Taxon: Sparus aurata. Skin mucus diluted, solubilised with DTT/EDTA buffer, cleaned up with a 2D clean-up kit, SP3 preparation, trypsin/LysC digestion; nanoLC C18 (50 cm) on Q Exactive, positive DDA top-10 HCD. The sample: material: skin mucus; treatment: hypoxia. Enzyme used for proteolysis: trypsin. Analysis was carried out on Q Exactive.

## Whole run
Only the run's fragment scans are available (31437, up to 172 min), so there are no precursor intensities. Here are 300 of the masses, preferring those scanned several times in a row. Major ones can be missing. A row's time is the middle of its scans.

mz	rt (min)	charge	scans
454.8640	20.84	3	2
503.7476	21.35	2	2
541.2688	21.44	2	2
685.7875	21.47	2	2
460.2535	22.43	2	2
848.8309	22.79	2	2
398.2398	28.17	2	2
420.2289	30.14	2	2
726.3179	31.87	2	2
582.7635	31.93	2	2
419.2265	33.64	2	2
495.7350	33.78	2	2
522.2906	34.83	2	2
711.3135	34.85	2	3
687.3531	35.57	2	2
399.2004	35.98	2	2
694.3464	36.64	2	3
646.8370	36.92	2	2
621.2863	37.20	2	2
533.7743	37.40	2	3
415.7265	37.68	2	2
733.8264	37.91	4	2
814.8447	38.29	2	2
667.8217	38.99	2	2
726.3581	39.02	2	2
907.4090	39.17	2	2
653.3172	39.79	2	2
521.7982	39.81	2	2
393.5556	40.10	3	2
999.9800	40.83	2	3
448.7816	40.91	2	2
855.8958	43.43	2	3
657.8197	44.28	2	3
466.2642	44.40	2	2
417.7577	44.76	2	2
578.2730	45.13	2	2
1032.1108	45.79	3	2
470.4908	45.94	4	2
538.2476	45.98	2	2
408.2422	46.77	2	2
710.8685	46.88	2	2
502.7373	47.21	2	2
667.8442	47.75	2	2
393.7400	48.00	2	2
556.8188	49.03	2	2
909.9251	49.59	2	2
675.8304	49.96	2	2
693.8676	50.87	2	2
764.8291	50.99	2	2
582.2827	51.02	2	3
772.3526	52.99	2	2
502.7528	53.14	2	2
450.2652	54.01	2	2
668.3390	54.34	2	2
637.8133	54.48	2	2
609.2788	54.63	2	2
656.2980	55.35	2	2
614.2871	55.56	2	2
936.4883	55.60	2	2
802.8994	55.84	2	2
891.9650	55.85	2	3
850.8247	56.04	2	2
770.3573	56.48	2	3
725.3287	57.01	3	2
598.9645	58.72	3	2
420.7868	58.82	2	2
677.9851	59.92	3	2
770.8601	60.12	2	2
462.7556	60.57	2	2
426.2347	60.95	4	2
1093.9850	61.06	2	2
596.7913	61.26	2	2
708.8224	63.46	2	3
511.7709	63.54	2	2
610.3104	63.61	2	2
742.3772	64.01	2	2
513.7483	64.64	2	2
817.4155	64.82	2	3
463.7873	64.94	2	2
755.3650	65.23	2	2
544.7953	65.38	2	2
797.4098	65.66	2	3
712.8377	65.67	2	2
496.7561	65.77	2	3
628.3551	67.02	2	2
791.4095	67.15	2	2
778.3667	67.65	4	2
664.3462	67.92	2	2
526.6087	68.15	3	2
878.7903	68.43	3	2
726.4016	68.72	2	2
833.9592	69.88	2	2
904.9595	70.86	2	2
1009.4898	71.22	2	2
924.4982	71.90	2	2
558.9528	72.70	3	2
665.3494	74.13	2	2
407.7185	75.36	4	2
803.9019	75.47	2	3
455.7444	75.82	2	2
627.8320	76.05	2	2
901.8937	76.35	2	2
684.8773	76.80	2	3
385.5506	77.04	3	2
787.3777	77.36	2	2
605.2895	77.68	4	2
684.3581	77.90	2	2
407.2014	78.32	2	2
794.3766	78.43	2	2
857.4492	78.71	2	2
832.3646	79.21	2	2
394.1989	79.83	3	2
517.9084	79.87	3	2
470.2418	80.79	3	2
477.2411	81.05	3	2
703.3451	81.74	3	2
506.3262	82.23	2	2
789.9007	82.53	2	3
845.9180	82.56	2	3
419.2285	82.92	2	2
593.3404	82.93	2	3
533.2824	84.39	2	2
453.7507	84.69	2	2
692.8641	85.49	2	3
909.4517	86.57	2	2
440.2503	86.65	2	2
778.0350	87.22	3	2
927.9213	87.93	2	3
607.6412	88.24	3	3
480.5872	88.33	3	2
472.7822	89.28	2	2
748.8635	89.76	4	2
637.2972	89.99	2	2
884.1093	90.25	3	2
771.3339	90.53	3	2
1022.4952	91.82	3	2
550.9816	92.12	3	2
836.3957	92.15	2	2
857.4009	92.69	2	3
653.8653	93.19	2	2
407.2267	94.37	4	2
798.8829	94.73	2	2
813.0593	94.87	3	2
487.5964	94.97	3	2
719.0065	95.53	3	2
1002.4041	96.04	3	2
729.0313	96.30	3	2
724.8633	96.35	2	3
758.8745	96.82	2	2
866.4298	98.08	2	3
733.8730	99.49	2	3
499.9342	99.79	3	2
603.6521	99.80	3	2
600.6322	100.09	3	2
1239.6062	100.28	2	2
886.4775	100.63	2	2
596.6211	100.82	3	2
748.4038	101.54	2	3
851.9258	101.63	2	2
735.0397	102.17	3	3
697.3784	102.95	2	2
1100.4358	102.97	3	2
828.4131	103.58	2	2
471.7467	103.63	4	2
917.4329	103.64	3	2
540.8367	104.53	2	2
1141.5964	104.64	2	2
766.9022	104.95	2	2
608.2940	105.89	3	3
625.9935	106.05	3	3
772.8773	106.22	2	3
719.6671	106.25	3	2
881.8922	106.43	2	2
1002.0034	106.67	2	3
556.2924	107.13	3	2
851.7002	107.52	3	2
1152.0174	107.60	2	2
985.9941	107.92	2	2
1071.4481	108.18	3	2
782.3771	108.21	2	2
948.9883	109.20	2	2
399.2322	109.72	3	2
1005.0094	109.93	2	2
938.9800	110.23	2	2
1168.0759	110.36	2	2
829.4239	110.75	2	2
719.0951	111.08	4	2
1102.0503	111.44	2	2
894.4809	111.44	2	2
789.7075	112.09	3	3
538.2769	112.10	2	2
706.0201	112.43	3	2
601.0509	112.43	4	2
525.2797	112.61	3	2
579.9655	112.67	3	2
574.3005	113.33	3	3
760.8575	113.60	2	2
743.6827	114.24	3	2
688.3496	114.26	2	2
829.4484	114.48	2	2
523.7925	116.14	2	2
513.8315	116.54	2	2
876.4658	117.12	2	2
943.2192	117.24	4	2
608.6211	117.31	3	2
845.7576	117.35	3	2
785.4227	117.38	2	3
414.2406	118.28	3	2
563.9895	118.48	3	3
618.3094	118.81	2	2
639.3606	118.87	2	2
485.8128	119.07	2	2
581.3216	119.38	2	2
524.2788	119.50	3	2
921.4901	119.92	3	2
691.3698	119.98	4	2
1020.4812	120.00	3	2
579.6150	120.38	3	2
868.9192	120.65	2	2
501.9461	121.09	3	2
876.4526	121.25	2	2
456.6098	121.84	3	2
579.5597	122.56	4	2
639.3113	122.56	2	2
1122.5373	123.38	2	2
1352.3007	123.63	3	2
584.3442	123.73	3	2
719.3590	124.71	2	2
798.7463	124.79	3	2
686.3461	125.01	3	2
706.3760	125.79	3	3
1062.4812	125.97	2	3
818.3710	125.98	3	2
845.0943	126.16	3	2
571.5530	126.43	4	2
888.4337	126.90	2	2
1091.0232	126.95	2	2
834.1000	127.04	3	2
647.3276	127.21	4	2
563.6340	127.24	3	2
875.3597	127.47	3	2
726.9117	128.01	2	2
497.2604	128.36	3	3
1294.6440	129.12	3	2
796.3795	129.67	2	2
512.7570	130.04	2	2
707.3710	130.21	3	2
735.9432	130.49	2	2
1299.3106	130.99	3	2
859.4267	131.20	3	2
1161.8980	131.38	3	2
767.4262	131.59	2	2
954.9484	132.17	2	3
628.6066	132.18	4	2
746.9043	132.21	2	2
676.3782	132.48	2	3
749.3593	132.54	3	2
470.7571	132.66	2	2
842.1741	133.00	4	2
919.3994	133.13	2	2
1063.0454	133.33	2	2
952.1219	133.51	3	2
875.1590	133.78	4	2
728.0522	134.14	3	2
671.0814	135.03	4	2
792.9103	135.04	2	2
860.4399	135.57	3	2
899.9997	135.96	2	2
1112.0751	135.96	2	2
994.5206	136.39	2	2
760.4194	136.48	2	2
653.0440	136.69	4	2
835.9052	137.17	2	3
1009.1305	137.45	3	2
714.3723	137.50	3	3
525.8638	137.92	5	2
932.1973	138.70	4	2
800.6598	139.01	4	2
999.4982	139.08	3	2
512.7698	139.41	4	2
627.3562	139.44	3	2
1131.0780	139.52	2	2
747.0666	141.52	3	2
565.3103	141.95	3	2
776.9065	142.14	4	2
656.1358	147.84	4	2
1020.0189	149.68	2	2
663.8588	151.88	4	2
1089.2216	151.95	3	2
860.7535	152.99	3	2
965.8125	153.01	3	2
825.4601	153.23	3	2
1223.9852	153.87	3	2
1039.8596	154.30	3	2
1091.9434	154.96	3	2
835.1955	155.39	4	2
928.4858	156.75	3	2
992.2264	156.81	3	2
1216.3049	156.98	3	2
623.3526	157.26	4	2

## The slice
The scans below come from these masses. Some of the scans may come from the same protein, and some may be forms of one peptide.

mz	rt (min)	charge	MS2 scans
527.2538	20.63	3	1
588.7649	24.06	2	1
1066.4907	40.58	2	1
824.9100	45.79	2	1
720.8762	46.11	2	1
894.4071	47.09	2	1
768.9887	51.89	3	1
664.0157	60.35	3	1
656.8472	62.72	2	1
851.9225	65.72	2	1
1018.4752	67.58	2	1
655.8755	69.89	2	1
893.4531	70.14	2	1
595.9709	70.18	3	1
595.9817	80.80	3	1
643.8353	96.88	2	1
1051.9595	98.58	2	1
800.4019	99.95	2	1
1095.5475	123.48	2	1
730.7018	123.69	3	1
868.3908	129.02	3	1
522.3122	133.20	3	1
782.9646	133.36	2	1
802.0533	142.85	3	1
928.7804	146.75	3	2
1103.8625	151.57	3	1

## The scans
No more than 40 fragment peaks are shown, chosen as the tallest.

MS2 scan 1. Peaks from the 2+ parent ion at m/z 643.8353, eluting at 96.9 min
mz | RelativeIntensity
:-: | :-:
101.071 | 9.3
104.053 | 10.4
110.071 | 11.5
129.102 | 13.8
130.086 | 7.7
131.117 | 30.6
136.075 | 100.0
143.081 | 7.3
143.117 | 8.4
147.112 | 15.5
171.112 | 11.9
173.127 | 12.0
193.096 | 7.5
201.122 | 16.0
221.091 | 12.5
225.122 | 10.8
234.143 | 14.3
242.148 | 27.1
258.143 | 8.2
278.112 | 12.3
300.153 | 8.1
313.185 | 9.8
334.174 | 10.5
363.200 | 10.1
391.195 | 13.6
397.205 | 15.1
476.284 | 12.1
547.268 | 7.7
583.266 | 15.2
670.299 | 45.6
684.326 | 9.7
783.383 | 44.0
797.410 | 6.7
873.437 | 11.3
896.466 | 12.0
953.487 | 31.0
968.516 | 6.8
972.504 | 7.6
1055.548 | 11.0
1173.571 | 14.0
Likeliest peptide: LGYGLLSGEYSK
ID confidence: secure, 99%
Identified fragments: 129.102 -> y1-H2O; 130.086 -> y1-NH3; 136.075 -> immonium Y; 143.117 -> a2; 147.112 -> y1; 171.112 -> b2; 173.127 -> internal LS-CO; 193.096 -> internal GY-CO; 201.122 -> internal LS; 221.091 -> internal GY; 234.143 -> y2; 258.143 -> internal LSG; 278.112 -> internal GYG; 334.174 -> b3; 363.200 -> a4; 391.195 -> b4; 397.205 -> y3; 583.266 -> y5; 670.299 -> y6; 783.383 -> y7; 896.466 -> y8; 953.487 -> y9; 1173.571 -> y11

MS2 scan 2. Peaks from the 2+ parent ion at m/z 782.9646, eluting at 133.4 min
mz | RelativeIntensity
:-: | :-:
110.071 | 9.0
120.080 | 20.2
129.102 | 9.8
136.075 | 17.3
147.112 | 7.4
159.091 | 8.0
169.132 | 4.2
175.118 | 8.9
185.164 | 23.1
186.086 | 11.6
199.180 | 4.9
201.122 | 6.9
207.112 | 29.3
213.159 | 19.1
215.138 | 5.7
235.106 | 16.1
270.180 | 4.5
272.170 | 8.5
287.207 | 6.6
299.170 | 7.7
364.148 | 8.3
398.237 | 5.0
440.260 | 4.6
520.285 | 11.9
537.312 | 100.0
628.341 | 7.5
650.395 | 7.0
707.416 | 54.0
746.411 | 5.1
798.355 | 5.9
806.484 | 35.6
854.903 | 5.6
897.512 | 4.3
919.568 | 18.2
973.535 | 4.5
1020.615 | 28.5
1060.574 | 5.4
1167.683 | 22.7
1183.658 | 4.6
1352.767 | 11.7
Likeliest peptide: VLGQFTLVGIPPAPR
ID confidence: secure, 99%
Identified fragments: 120.080 -> immonium F; 175.118 -> y1; 185.164 -> a2; 186.086 -> internal GQ; 213.159 -> b2; 215.138 -> internal TL; 270.180 -> b3; 272.170 -> y2; 299.170 -> internal LGQ; 398.237 -> b4; 440.260 -> y4; 520.285 -> y5-NH3; 537.312 -> y5; 628.341 -> b6-H2O; 650.395 -> y6; 707.416 -> y7; 806.484 -> y8; 897.512 -> b9-H2O; 919.568 -> y9; 1020.615 -> y10; 1167.683 -> y11; 1352.767 -> y13

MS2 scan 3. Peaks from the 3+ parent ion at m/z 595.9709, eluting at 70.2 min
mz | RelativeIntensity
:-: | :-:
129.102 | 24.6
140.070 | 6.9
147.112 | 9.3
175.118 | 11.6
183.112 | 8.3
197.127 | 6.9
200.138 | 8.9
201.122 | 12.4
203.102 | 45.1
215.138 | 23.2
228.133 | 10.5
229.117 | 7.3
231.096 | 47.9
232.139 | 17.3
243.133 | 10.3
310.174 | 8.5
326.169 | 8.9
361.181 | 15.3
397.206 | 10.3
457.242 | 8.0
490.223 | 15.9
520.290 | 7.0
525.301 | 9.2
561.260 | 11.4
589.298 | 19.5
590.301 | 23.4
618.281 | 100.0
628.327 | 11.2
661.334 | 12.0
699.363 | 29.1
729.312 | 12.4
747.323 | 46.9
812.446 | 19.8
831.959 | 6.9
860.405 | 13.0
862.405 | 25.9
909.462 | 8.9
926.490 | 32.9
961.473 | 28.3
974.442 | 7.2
Likeliest peptide: KLEQEALNLEGAEEGR
ID confidence: secure, 99%
Identified fragments: 175.118 -> y1; 200.138 -> internal LN-CO; 215.138 -> internal LE-CO; 228.133 -> internal LN; 232.139 -> y2; 243.133 -> internal LE; 361.181 -> y3; 490.223 -> y4; 520.290 -> b9 2+; 561.260 -> y5; 618.281 -> y6; 628.327 -> b5; 699.363 -> b6; 729.312 -> y7-H2O; 747.323 -> y7; 812.446 -> b7; 860.405 -> y8; 909.462 -> b8-NH3; 926.490 -> b8; 974.442 -> y9

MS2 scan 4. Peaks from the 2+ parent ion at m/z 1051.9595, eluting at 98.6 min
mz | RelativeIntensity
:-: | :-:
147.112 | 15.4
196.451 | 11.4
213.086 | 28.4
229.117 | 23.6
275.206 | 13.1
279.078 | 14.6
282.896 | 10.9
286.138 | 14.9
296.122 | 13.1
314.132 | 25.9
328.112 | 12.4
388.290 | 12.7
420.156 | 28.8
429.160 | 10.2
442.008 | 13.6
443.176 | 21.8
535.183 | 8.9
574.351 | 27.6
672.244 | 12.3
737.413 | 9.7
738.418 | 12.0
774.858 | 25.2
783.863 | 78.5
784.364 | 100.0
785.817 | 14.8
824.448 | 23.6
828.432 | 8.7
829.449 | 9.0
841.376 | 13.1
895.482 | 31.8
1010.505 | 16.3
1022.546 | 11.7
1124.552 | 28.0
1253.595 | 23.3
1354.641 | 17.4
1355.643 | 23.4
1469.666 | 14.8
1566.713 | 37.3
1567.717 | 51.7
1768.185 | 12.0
Likeliest peptide: unidentified

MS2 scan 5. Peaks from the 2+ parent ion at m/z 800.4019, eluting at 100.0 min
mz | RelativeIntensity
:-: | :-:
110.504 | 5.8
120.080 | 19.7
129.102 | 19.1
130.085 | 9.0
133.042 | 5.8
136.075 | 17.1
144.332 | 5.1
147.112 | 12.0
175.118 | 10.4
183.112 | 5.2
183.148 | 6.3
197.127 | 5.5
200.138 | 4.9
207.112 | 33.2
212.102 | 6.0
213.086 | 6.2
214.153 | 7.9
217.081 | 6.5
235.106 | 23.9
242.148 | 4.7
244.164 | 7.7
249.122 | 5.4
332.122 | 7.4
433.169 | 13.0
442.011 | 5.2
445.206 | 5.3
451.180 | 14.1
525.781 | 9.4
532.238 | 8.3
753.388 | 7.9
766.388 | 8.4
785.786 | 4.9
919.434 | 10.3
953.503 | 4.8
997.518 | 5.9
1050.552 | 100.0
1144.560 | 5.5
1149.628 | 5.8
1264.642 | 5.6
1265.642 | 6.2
Likeliest peptide: SFTDVPTVQIYSSR
ID confidence: secure, 99%
Identified fragments: 120.080 -> immonium F; 136.075 -> immonium Y; 175.118 -> y1; 197.127 -> internal VP; 207.112 -> a2; 214.153 -> internal QI-CO; 217.081 -> internal TD; 235.106 -> b2; 242.148 -> internal QI; 249.122 -> internal FT; 433.169 -> b4-H2O; 451.180 -> b4; 525.781 -> y9 2+; 532.238 -> b5-H2O; 753.388 -> y6; 953.503 -> y8; 1050.552 -> y9; 1149.628 -> y10; 1264.642 -> y11; 1265.642 -> y11 isotope

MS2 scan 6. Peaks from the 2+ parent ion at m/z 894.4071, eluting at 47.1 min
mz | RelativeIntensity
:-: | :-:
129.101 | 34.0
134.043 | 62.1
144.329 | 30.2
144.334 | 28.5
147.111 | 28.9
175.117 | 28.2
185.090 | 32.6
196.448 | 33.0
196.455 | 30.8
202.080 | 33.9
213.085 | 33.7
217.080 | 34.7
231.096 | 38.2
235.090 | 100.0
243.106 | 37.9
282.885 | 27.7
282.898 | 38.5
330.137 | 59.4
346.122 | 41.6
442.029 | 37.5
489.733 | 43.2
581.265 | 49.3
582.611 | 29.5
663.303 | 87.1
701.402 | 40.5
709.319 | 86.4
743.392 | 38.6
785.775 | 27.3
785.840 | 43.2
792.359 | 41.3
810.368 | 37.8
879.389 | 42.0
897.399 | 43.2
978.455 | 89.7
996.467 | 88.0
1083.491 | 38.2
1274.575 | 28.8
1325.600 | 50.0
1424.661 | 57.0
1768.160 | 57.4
Likeliest peptide: HTDNLQTSVSNQVETD
ID confidence: secure, 99%
Identified fragments: 134.043 -> y1; 202.080 -> internal SN; 213.085 -> internal ET-H2O; 217.080 -> y2-H2O; 231.096 -> internal ET; 235.090 -> y2; 243.106 -> internal NQ; 330.137 -> internal SNQ; 346.122 -> y3-H2O; 489.733 -> b9-H2O 2+; 581.265 -> b5; 663.303 -> b12 2+; 709.319 -> b6; 792.359 -> b7-H2O; 810.368 -> b7; 879.389 -> b8-H2O; 897.399 -> b8; 978.455 -> b9-H2O; 996.467 -> b9; 1083.491 -> b10; 1325.600 -> b12; 1424.661 -> b13

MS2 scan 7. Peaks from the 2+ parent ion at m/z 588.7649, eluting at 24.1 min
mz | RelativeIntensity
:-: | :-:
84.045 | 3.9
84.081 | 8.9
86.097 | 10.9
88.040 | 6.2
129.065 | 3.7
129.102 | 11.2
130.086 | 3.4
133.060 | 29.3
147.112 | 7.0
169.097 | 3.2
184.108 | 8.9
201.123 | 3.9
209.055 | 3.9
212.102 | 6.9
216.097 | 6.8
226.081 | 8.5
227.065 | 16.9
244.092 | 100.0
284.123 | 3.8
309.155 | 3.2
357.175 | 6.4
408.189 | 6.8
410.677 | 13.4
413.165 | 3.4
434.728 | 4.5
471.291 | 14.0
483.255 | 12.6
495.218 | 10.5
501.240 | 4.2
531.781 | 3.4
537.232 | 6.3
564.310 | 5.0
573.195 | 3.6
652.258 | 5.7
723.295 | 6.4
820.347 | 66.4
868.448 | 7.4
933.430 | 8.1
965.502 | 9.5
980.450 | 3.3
Likeliest peptide: DQLPADEC[+57.0215]TK
ID confidence: secure, 99%
Identified fragments: 84.045 -> immonium E-H2O; 84.081 -> immonium K-NH3; 86.097 -> immonium L/I; 88.040 -> a1; 129.102 -> y1-H2O; 130.086 -> y1-NH3; 147.112 -> y1; 169.097 -> internal PA; 216.097 -> a2; 226.081 -> b2-H2O; 227.065 -> b2-NH3; 244.092 -> b2; 284.123 -> internal PAD; 357.175 -> b3; 408.189 -> y3; 410.677 -> y7 2+; 413.165 -> internal PADE; 537.232 -> y4; 573.195 -> internal PADEC[+57.0215]; 652.258 -> y5; 723.295 -> y6; 820.347 -> y7; 933.430 -> y8
Likely co-fragmented peptide: NPPPNADPNIK (2+, m/z 588.80): 212.102 -> b2; 309.155 -> b3; 471.291 -> y4; 868.448 -> y8; 965.502 -> y9

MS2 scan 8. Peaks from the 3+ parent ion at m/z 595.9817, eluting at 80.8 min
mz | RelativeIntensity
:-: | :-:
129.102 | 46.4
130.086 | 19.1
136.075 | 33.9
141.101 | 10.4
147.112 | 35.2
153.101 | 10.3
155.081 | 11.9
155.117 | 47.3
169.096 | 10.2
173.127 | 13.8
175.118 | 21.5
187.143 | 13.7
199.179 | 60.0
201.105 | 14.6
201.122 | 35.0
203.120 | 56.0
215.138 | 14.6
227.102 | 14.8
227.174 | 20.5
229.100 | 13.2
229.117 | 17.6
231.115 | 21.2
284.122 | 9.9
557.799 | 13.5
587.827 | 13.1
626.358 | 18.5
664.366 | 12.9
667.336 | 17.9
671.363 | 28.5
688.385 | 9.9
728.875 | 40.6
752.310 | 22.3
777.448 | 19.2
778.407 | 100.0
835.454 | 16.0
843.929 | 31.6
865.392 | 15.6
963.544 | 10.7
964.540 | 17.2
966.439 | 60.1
Likeliest peptide: VMVDNLALRDGQEGIR
ID confidence: probable, 90%
Identified fragments: 175.118 -> y1; 203.120 -> a2; 231.115 -> b2; 557.799 -> y10 2+; 671.363 -> y12 2+; 728.875 -> y13 2+; 778.407 -> y14 2+; 843.929 -> y15 2+

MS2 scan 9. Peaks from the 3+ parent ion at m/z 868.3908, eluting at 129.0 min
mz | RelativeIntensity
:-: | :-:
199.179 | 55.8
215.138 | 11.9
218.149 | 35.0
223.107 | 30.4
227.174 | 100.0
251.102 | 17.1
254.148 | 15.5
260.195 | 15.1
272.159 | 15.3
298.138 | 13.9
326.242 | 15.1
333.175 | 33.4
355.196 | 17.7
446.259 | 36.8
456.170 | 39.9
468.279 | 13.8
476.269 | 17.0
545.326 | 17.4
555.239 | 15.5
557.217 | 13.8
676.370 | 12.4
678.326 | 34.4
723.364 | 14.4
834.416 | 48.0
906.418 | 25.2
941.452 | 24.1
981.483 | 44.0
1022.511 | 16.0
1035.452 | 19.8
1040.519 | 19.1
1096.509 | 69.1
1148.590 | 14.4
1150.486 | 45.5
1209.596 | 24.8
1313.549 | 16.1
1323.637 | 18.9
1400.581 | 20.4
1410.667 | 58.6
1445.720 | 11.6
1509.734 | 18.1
Likeliest peptide: LGTITPDGADVYSYDEDDMVLDAK
ID confidence: secure, 99%
Identified fragments: 218.149 -> y2; 254.148 -> b3-H2O; 272.159 -> b3; 333.175 -> y3; 446.259 -> y4; 456.170 -> internal PDGAD; 468.279 -> b5-H2O; 545.326 -> y5; 555.239 -> internal PDGADV; 676.370 -> y6; 906.418 -> y8; 941.452 -> b10; 1022.511 -> b11-H2O; 1035.452 -> y9; 1040.519 -> b11; 1150.486 -> y10; 1313.549 -> y11; 1400.581 -> y12
Likely co-fragmented peptide: LLVSNLDFGVSDTDIK (2+, m/z 868.46): 227.174 -> b2; 260.195 -> y2; 326.242 -> b3; 476.269 -> y4; 678.326 -> y6; 834.416 -> y8; 981.483 -> y9; 1096.509 -> y10; 1209.596 -> y11; 1323.637 -> y12; 1410.667 -> y13; 1509.734 -> y14

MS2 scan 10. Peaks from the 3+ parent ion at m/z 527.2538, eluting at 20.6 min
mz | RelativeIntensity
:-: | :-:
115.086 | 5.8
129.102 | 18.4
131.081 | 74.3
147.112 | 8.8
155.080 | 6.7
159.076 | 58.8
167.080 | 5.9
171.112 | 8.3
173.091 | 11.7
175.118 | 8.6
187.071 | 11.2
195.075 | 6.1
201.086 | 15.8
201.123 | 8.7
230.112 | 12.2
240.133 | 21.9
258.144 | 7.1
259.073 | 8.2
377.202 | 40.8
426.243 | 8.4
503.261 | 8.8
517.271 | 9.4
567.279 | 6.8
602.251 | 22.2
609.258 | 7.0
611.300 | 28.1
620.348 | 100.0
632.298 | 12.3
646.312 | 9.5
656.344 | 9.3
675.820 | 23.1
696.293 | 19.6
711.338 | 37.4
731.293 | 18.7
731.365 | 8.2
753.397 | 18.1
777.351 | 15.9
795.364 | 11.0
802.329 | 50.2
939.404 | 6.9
Likeliest peptide: SAAESEGGRDPPPGPR
ID confidence: probable, 90%
Identified fragments: 131.081 -> a2; 155.080 -> internal PG; 159.076 -> b2; 173.091 -> internal AE-CO; 175.118 -> y1; 187.071 -> internal EG; 201.086 -> internal AE; 230.112 -> b3; 426.243 -> y4; 503.261 -> y10 2+; 611.300 -> y12 2+; 620.348 -> y6; 675.820 -> y13 2+; 711.338 -> y14 2+

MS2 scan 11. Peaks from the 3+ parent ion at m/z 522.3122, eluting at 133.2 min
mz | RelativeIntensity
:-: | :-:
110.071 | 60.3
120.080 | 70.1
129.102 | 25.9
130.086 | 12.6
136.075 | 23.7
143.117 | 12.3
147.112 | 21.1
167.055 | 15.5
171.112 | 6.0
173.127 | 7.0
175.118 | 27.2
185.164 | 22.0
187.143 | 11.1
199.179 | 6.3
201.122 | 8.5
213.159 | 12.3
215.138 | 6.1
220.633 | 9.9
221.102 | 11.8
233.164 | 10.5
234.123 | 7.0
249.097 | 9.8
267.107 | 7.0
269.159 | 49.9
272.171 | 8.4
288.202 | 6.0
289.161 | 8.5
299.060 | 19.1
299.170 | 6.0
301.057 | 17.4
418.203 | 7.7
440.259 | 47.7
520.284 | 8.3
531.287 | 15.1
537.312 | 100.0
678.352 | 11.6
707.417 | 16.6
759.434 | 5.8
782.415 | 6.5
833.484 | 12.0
The same neutral mass as scan 2, at another charge and at about the same time. Shared peaks include scan 2's b2, y1, y2, y4, y5 and y7.
Likeliest peptide: VLGQFTLVGIPPAPR
ID confidence: secure, 99%
Identified fragments: 120.080 -> immonium F; 143.117 -> internal LG-CO; 171.112 -> internal LG; 175.118 -> y1; 185.164 -> a2; 187.143 -> internal TL-CO; 213.159 -> b2; 215.138 -> internal TL; 220.633 -> y4 2+; 269.159 -> y5 2+; 272.171 -> y2; 299.170 -> internal LGQ; 440.259 -> y4; 520.284 -> y5-NH3; 537.312 -> y5; 707.417 -> y7; 759.434 -> b7
Likely co-fragmented peptide: EHGFFQHFIEGGR (3+, m/z 520.92): 267.107 -> b2; 289.161 -> y3; 418.203 -> y4; 531.287 -> y5; 678.352 -> y6

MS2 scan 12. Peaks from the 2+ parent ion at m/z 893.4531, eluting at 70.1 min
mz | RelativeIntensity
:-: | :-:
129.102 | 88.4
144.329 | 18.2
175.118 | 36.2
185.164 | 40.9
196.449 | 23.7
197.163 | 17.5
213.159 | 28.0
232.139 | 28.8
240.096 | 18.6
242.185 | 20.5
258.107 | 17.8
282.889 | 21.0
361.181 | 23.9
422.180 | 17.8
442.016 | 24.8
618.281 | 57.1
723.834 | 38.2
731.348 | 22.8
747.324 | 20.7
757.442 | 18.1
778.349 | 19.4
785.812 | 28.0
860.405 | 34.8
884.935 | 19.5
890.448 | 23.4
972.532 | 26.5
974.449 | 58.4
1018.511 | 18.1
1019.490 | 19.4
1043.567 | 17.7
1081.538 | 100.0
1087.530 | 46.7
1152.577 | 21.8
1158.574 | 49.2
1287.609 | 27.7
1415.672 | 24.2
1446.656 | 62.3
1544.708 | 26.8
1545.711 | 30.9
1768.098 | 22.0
Same neutral mass as scan 3, in a different charge state and at about the same time. The peaks in common include that scan's y1, y2, y3, y6, y7, y8 and y9.
Likeliest peptide: KLEQEALNLEGAEEGR
ID confidence: secure, 99%
Identified fragments: 175.118 -> y1; 232.139 -> y2; 240.096 -> internal EGA-H2O; 242.185 -> b2; 258.107 -> internal EGA; 361.181 -> y3; 618.281 -> y6; 747.324 -> y7; 860.405 -> y8; 884.935 -> p-NH3 2+; 974.449 -> y9; 1087.530 -> y10; 1158.574 -> y11; 1287.609 -> y12; 1415.672 -> y13; 1544.708 -> y14; 1545.711 -> y14 isotope

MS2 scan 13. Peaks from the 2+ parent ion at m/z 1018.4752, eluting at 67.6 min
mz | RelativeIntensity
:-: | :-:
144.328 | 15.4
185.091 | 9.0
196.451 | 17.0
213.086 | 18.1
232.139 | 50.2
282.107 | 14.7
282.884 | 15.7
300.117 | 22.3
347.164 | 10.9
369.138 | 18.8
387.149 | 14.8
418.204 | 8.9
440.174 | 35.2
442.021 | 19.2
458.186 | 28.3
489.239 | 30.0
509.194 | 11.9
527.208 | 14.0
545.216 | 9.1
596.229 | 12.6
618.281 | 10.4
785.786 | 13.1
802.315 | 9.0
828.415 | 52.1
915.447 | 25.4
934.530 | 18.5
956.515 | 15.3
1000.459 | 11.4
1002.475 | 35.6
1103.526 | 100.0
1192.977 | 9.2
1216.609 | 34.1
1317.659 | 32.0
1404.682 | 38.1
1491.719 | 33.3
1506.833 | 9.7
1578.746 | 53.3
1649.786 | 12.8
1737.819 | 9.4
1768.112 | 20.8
Likeliest peptide: SPDSASSSTITSSPLEAADGR
ID confidence: secure, 99%
Identified fragments: 185.091 -> b2; 213.086 -> internal PD; 232.139 -> y2; 282.107 -> b3-H2O; 300.117 -> b3; 347.164 -> y3; 369.138 -> b4-H2O; 387.149 -> b4; 418.204 -> y4; 440.174 -> b5-H2O; 458.186 -> b5; 489.239 -> y5; 527.208 -> b6-H2O; 545.216 -> b6; 618.281 -> y6; 802.315 -> b9-H2O; 828.415 -> y8; 915.447 -> y9; 1002.475 -> y10; 1103.526 -> y11; 1216.609 -> y12; 1317.659 -> y13; 1404.682 -> y14; 1491.719 -> y15; 1578.746 -> y16; 1649.786 -> y17

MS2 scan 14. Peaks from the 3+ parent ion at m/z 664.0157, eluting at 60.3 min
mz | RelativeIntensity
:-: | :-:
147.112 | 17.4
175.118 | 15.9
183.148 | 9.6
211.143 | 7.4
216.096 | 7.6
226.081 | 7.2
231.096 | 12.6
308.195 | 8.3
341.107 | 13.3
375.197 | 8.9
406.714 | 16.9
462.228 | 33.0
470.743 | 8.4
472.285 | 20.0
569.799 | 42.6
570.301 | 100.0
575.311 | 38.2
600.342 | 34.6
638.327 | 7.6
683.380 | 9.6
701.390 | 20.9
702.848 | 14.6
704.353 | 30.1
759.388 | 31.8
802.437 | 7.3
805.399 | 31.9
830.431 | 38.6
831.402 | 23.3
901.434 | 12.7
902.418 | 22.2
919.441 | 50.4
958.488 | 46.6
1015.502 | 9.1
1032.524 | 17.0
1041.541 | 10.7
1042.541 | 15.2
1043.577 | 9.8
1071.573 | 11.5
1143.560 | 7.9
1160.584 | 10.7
Likeliest peptide: RTTLQTEQLNTELSAER
ID confidence: probable, 90%
Identified fragments: 175.118 -> y1; 216.096 -> internal NT; 231.096 -> internal TE; 375.197 -> y3; 406.714 -> b7-H2O 2+; 462.228 -> y4; 470.743 -> b8-H2O 2+; 472.285 -> b4; 575.311 -> y5; 600.342 -> b5; 683.380 -> b6-H2O; 701.390 -> b6; 704.353 -> y6; 802.437 -> a7; 805.399 -> y7; 830.431 -> b7; 901.434 -> y8-H2O; 902.418 -> y8-NH3; 919.441 -> y8; 958.488 -> b8; 1015.502 -> y9-NH3; 1032.524 -> y9; 1043.577 -> a9; 1071.573 -> b9; 1143.560 -> y10-NH3; 1160.584 -> y10

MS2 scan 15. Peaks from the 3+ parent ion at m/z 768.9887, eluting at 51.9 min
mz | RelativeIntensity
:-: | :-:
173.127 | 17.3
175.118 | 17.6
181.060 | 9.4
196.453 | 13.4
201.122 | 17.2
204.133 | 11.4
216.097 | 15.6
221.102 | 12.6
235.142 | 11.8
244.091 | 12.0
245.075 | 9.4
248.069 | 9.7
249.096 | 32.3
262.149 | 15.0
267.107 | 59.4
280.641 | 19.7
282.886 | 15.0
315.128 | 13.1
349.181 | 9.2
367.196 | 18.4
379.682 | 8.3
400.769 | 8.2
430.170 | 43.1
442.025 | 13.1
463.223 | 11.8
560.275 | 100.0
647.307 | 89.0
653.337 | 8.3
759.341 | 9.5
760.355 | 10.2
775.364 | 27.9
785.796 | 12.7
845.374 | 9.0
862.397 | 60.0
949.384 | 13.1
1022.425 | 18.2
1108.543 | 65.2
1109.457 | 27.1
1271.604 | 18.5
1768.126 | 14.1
Likeliest peptide: LSSSAFEDETESC[+57.0215]SQSPNSSR
ID confidence: secure, 99%
Identified fragments: 173.127 -> a2; 175.118 -> y1; 201.122 -> b2; 216.097 -> internal SQ; 245.075 -> internal ED; 248.069 -> internal SC[+57.0215]; 262.149 -> y2; 280.641 -> y5 2+; 349.181 -> y3; 463.223 -> y4; 560.275 -> y5; 647.307 -> y6; 775.364 -> y7; 845.374 -> y8-NH3; 862.397 -> y8; 1022.425 -> y9; 1109.457 -> y10

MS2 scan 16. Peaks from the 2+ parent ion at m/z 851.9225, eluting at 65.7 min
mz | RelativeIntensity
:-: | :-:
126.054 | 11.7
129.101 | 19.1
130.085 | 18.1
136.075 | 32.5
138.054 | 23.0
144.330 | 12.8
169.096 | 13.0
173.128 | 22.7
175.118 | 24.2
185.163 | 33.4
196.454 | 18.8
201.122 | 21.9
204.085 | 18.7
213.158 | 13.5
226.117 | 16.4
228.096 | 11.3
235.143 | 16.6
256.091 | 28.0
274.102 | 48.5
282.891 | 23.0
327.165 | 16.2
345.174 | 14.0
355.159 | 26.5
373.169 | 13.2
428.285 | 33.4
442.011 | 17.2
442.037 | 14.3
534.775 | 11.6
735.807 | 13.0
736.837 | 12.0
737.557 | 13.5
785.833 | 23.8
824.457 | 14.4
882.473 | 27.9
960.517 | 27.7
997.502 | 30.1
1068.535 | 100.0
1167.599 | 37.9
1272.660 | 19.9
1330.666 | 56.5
Likeliest peptide: GDTVYVADTENHLIR
ID confidence: secure, 99%
Identified fragments: 136.075 -> immonium Y; 173.128 -> internal TV-CO; 175.118 -> y1; 201.122 -> internal TV; 256.091 -> b3-H2O; 274.102 -> b3; 345.174 -> a4; 355.159 -> b4-H2O; 373.169 -> b4; 534.775 -> y9 2+; 882.473 -> y7; 997.502 -> y8; 1068.535 -> y9; 1167.599 -> y10; 1330.666 -> y11

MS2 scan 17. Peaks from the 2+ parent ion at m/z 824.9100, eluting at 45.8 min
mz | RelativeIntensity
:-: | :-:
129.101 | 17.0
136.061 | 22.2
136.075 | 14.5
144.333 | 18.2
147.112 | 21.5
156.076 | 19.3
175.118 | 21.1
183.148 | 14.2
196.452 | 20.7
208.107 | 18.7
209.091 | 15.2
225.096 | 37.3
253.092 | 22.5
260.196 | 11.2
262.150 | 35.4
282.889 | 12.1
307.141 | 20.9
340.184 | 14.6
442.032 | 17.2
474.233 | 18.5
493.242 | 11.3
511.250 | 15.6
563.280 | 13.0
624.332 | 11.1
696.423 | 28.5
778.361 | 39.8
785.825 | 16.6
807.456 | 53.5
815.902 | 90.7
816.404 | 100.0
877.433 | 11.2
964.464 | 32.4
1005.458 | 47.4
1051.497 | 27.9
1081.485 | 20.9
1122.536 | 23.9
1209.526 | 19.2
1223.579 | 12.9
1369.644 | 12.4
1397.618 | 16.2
Likeliest peptide: QPLSTASSVSSQVDSR
ID confidence: secure, 99%
Identified fragments: 175.118 -> y1; 208.107 -> b2-H2O; 209.091 -> b2-NH3; 262.150 -> y2; 778.361 -> y7; 815.902 -> p-H2O 2+; 816.404 -> p-H2O 2+ isotope; 877.433 -> y8; 964.464 -> y9; 1051.497 -> y10; 1122.536 -> y11; 1223.579 -> y12; 1369.644 -> b14-H2O

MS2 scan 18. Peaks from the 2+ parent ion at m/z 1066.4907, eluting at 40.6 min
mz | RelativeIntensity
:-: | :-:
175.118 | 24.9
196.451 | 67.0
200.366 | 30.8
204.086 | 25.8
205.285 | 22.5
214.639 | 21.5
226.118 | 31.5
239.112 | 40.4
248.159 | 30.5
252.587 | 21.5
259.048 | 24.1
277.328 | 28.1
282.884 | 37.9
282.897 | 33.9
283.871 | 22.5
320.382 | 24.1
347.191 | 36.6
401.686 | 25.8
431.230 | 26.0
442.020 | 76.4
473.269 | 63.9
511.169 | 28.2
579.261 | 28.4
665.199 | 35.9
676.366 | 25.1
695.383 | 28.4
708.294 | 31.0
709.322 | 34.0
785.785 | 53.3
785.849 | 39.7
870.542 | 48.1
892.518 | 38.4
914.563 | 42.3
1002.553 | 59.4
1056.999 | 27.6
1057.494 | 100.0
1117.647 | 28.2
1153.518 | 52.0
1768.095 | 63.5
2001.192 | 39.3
Likeliest peptide: HTDNLQTSVSNQVETDDTK
ID confidence: probable, 90%
Identified fragments: 239.112 -> b2; 248.159 -> y2; 579.261 -> y5; 708.294 -> y6; 709.322 -> b6

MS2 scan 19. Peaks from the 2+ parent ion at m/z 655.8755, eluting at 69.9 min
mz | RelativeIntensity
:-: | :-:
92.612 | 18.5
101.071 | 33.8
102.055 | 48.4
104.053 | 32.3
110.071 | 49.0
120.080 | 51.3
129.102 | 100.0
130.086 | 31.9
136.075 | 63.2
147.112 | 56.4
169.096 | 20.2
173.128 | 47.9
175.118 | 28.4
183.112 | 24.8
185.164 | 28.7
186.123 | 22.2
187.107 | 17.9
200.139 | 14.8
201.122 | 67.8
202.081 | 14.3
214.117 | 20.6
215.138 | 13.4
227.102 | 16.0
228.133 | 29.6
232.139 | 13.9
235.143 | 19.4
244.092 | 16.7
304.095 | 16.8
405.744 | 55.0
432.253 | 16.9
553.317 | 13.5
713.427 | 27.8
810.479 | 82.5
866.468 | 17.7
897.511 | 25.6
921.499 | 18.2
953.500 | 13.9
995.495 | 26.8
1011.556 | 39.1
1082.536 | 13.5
Likeliest peptide: LSVNSPPTAVIGR
ID confidence: secure, 99%
Identified fragments: 173.128 -> a2; 175.118 -> y1; 183.112 -> b2-H2O; 201.122 -> b2; 232.139 -> y2; 405.744 -> y8 2+; 713.427 -> y7; 810.479 -> y8; 897.511 -> y9; 1011.556 -> y10
Likely co-fragmented peptide: LNESSTFVLGSR (2+, m/z 655.34): 228.133 -> b2; 432.253 -> y4; 866.468 -> y8; 953.500 -> y9; 1082.536 -> y10

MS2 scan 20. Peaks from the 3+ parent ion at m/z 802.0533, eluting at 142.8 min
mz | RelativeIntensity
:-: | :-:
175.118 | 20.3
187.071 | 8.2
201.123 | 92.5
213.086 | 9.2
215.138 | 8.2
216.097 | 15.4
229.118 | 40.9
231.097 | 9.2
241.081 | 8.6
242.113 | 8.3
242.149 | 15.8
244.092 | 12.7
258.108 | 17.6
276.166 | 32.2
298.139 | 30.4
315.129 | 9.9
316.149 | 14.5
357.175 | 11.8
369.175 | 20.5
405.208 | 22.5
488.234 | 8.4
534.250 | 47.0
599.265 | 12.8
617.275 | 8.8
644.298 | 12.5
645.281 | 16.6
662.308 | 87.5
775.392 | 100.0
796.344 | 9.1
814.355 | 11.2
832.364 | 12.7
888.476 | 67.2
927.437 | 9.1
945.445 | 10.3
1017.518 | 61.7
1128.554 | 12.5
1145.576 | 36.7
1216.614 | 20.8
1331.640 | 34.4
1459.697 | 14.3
Likeliest peptide: DLSATESQLQDAQELLQEETR
ID confidence: secure, 99%
Identified fragments: 175.118 -> y1; 187.071 -> internal DA; 201.123 -> a2; 213.086 -> internal TE-H2O; 216.097 -> internal SQ; 229.118 -> b2; 231.097 -> internal TE; 242.149 -> internal QL; 244.092 -> internal QD; 258.108 -> internal QE; 276.166 -> y2; 298.139 -> b3-H2O; 315.129 -> internal QDA; 316.149 -> b3; 357.175 -> internal LQD; 369.175 -> b4-H2O; 405.208 -> y3; 488.234 -> b5; 534.250 -> y4; 599.265 -> b6-H2O; 617.275 -> b6; 644.298 -> y5-H2O; 645.281 -> y5-NH3; 662.308 -> y5; 775.392 -> y6; 814.355 -> b8-H2O; 832.364 -> b8; 888.476 -> y7; 927.437 -> b9-H2O; 945.445 -> b9; 1017.518 -> y8; 1128.554 -> y9-NH3; 1145.576 -> y9; 1216.614 -> y10; 1331.640 -> y11; 1459.697 -> y12

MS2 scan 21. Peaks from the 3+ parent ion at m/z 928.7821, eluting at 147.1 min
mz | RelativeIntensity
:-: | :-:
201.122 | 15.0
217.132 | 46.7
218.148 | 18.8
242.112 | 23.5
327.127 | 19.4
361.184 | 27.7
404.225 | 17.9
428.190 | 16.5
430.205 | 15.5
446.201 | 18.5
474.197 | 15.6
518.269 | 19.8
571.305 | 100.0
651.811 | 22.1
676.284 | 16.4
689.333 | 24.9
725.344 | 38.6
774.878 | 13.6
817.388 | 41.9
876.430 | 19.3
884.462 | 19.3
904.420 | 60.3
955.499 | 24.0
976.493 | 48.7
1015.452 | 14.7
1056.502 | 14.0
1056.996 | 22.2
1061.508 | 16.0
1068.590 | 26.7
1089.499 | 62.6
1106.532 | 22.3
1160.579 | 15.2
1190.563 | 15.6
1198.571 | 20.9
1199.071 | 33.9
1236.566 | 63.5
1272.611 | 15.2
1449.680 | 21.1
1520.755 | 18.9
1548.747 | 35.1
Likeliest peptide: no confident match

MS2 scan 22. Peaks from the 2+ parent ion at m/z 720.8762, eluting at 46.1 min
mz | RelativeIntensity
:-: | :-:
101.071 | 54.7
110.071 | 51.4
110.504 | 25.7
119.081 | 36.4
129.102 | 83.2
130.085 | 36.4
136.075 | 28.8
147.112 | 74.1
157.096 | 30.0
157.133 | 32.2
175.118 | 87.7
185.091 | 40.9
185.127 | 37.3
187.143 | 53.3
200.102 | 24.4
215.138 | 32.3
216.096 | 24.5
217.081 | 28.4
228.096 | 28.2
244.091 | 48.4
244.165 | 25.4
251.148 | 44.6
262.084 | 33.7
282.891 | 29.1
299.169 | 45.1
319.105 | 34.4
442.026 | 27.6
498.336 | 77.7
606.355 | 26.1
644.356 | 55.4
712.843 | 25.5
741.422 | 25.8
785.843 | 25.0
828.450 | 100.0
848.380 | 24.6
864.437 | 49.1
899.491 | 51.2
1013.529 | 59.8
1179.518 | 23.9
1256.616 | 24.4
Likeliest peptide: LANENASNEPILR
ID confidence: secure, 99%
Identified fragments: 157.133 -> a2; 175.118 -> y1; 185.127 -> b2; 299.169 -> b3; 498.336 -> y4; 741.422 -> y6; 828.450 -> y7; 899.491 -> y8; 1013.529 -> y9; 1256.616 -> y11

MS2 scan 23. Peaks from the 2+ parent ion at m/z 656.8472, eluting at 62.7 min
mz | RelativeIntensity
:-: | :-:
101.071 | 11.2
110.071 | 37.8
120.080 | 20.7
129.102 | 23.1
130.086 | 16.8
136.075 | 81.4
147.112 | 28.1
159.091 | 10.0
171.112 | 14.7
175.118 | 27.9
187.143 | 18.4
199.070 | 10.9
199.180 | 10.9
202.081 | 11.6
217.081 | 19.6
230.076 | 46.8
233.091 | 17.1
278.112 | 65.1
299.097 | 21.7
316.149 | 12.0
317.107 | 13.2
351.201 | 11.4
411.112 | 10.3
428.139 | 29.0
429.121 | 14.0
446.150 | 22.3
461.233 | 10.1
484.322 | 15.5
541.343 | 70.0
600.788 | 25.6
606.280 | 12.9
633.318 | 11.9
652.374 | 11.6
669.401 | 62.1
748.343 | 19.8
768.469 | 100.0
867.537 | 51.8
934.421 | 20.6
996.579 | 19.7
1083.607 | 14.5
Likeliest peptide: DNSEVVQGPLVR
ID confidence: secure, 99%
Identified fragments: 101.071 -> immonium Q; 175.118 -> y1; 199.070 -> internal SE-H2O; 202.081 -> a2; 217.081 -> internal SE; 230.076 -> b2; 299.097 -> b3-H2O; 316.149 -> internal SEV; 317.107 -> b3; 428.139 -> b4-H2O; 429.121 -> b4-NH3; 446.150 -> b4; 484.322 -> y4; 541.343 -> y5; 652.374 -> y6-NH3; 669.401 -> y6; 768.469 -> y7; 867.537 -> y8; 996.579 -> y9; 1083.607 -> y10
Likely co-fragmented peptide: YNVWDTAGQEK (2+, m/z 655.80): 147.112 -> y1; 278.112 -> b2; 461.233 -> y4; 633.318 -> y6; 748.343 -> y7; 934.421 -> y8

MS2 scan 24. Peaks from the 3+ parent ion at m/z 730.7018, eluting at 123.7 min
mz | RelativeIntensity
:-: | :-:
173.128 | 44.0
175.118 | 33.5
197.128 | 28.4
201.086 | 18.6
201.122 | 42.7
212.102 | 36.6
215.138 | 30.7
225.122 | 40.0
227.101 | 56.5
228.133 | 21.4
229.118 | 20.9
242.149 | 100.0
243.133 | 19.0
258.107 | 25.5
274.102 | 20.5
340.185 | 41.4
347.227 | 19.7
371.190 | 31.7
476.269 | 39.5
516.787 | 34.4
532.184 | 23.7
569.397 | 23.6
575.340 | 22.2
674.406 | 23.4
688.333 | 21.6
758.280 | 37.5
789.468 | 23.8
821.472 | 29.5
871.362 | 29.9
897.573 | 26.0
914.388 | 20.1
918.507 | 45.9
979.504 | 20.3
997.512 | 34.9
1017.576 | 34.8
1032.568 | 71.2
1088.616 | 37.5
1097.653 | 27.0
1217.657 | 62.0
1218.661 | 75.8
Likeliest peptide: SGEEEPEIVSTPNFVVEVTK
ID confidence: secure, 99%
Identified fragments: 274.102 -> b3; 340.185 -> internal PEI; 347.227 -> y3; 476.269 -> y4; 516.787 -> y9 2+; 532.184 -> b5; 575.340 -> y5; 674.406 -> y6; 758.280 -> b7; 821.472 -> y7; 871.362 -> b8; 1032.568 -> y9

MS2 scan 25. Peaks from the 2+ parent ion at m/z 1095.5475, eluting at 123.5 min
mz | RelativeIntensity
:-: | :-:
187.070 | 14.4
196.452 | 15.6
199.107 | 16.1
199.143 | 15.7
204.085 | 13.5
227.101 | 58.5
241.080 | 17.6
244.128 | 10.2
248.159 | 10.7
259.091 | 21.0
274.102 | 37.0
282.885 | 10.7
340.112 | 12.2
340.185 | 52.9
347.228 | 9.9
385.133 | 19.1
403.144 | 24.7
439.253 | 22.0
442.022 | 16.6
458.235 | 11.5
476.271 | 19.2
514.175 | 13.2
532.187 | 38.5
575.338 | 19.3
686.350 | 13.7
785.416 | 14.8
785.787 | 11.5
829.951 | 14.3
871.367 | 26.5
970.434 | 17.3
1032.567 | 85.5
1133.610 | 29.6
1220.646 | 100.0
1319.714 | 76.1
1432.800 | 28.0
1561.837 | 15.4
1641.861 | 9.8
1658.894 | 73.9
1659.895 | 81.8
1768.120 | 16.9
Same neutral mass as scan 24, in a different charge state and at about the same time. Recurring here: scan 24's b3, b5, b8, y3, y4, y5 and y9.
Likeliest peptide: SGEEEPEIVSTPNFVVEVTK
ID confidence: secure, 99%
Identified fragments: 187.070 -> internal GE; 199.107 -> internal TP; 199.143 -> internal VV; 227.101 -> internal EP; 241.080 -> internal EE-H2O; 248.159 -> y2; 259.091 -> internal EE; 274.102 -> b3; 340.185 -> internal PEI; 347.228 -> y3; 385.133 -> b4-H2O; 403.144 -> b4; 439.253 -> internal PEIV; 458.235 -> internal PNFV; 476.271 -> y4; 514.175 -> b5-H2O; 532.187 -> b5; 575.338 -> y5; 686.350 -> internal PNFVVE; 829.951 -> y15 2+; 871.367 -> b8; 970.434 -> b9; 1032.567 -> y9; 1133.610 -> y10; 1220.646 -> y11; 1319.714 -> y12; 1432.800 -> y13; 1561.837 -> y14; 1641.861 -> y15-NH3; 1658.894 -> y15; 1659.895 -> y15 isotope

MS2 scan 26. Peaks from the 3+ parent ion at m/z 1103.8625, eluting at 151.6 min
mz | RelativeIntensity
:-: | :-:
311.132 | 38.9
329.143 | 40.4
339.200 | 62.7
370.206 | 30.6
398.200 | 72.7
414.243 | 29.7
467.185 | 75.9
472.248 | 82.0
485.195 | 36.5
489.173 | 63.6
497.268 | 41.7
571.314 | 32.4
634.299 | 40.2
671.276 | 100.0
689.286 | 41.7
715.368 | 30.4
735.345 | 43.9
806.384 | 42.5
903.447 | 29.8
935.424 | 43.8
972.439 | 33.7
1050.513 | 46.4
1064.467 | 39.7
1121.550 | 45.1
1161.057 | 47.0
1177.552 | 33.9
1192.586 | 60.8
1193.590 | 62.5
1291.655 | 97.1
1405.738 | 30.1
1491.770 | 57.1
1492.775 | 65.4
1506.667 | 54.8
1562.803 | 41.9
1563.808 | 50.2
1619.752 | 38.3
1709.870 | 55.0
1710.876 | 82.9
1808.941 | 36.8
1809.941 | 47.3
Likeliest peptide: [+42.0106]-ASQC[+57.0215]SLSTLFPIQSQLDVDLEEATTEQEK
ID confidence: probable, 90%
Identified fragments: 311.132 -> b3-H2O; 329.143 -> b3; 339.200 -> internal PIQ; 489.173 -> b4; 634.299 -> y5; 671.276 -> b6-H2O; 689.286 -> b6; 735.345 -> y6; 806.384 -> y7; 935.424 -> y8; 972.439 -> b9-H2O; 1064.467 -> y9; 1177.552 -> y10; 1506.667 -> y13; 1619.752 -> y14

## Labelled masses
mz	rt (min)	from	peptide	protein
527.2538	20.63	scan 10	SAAESEGGRDPPPGPR	USP5
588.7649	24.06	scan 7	DQLPADEC[+57.0215]TK	HSPA9
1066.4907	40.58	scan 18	HTDNLQTSVSNQVETDDTK	LRBA
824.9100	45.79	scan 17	QPLSTASSVSSQVDSR	CLASP2
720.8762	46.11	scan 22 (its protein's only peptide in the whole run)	LANENASNEPILR	KANSL3 (rests on one peptide)
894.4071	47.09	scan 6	HTDNLQTSVSNQVETD	LRBA
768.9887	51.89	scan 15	LSSSAFEDETESC[+57.0215]SQSPNSSR	zc3h11a
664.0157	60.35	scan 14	RTTLQTEQLNTELSAER	MYH9
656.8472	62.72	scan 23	DNSEVVQGPLVR	von Willebrand factor A domain-containing protein 5A-like (A0A671W736)
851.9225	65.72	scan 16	GDTVYVADTENHLIR	NHLRC2
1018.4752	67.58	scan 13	SPDSASSSTITSSPLEAADGR	LRBA
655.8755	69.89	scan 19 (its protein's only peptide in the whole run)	LSVNSPPTAVIGR	TGM1 (rests on one peptide)
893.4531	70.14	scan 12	KLEQEALNLEGAEEGR	MYH9
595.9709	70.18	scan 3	KLEQEALNLEGAEEGR	MYH9
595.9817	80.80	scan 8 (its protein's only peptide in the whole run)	VMVDNLALRDGQEGIR	ECHDC3 (rests on one peptide)
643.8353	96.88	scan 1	LGYGLLSGEYSK	USP5
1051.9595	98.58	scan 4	unknown	-
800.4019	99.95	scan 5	SFTDVPTVQIYSSR	CLASP2
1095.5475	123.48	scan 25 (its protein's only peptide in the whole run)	SGEEEPEIVSTPNFVVEVTK	C1QBP (rests on one peptide)
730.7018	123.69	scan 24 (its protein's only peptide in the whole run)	SGEEEPEIVSTPNFVVEVTK	C1QBP (rests on one peptide)
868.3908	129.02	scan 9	LGTITPDGADVYSYDEDDMVLDAK	USP5
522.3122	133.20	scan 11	VLGQFTLVGIPPAPR	HSPA9
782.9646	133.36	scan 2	VLGQFTLVGIPPAPR	HSPA9
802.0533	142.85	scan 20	DLSATESQLQDAQELLQEETR	MYH9
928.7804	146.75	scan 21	unknown	-
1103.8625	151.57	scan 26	[+42.0106]-ASQC[+57.0215]SLSTLFPIQSQLDVDLEEATTEQEK	NHLRC2

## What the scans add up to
- Scans 1, 9 and 10: 3 peptides of Ubiquitin carboxyl-terminal hydrolase (USP5, A0A671YFJ7). These scans cover residues 245-268, 377-388 and 767-782 of its 847 residues.
- Scans 2, 7 and 11: 2 peptides of Stress-70 protein, mitochondrial (HSPA9, A0A671VRA1). These scans cover residues 496-510 and 598-607 of its 681 residues.
- Scans 3, 12, 14 and 20: 3 peptides of Myosin-9 (MYH9, A0A671YFK1). These scans cover residues 1306-1326, 1376-1391 and 1758-1774 of its 1960 residues.
- Scans 5 and 17: 2 peptides of Cytoplasmic linker associated protein 2 (CLASP2, A0A671TTR8). These scans cover residues 303-316 and 582-597 of its 1453 residues.
- Scans 6, 13 and 18: 3 peptides of Neurobeachin (LRBA, A0A671U652). These scans cover residues 989-1009 and 1076-1094 of its 2863 residues.
- Scans 16 and 26: 2 peptides of NHL repeat-containing protein 2 (NHLRC2, A0A671X1Z6). These scans cover residues 2-30 and 283-297 of its 719 residues.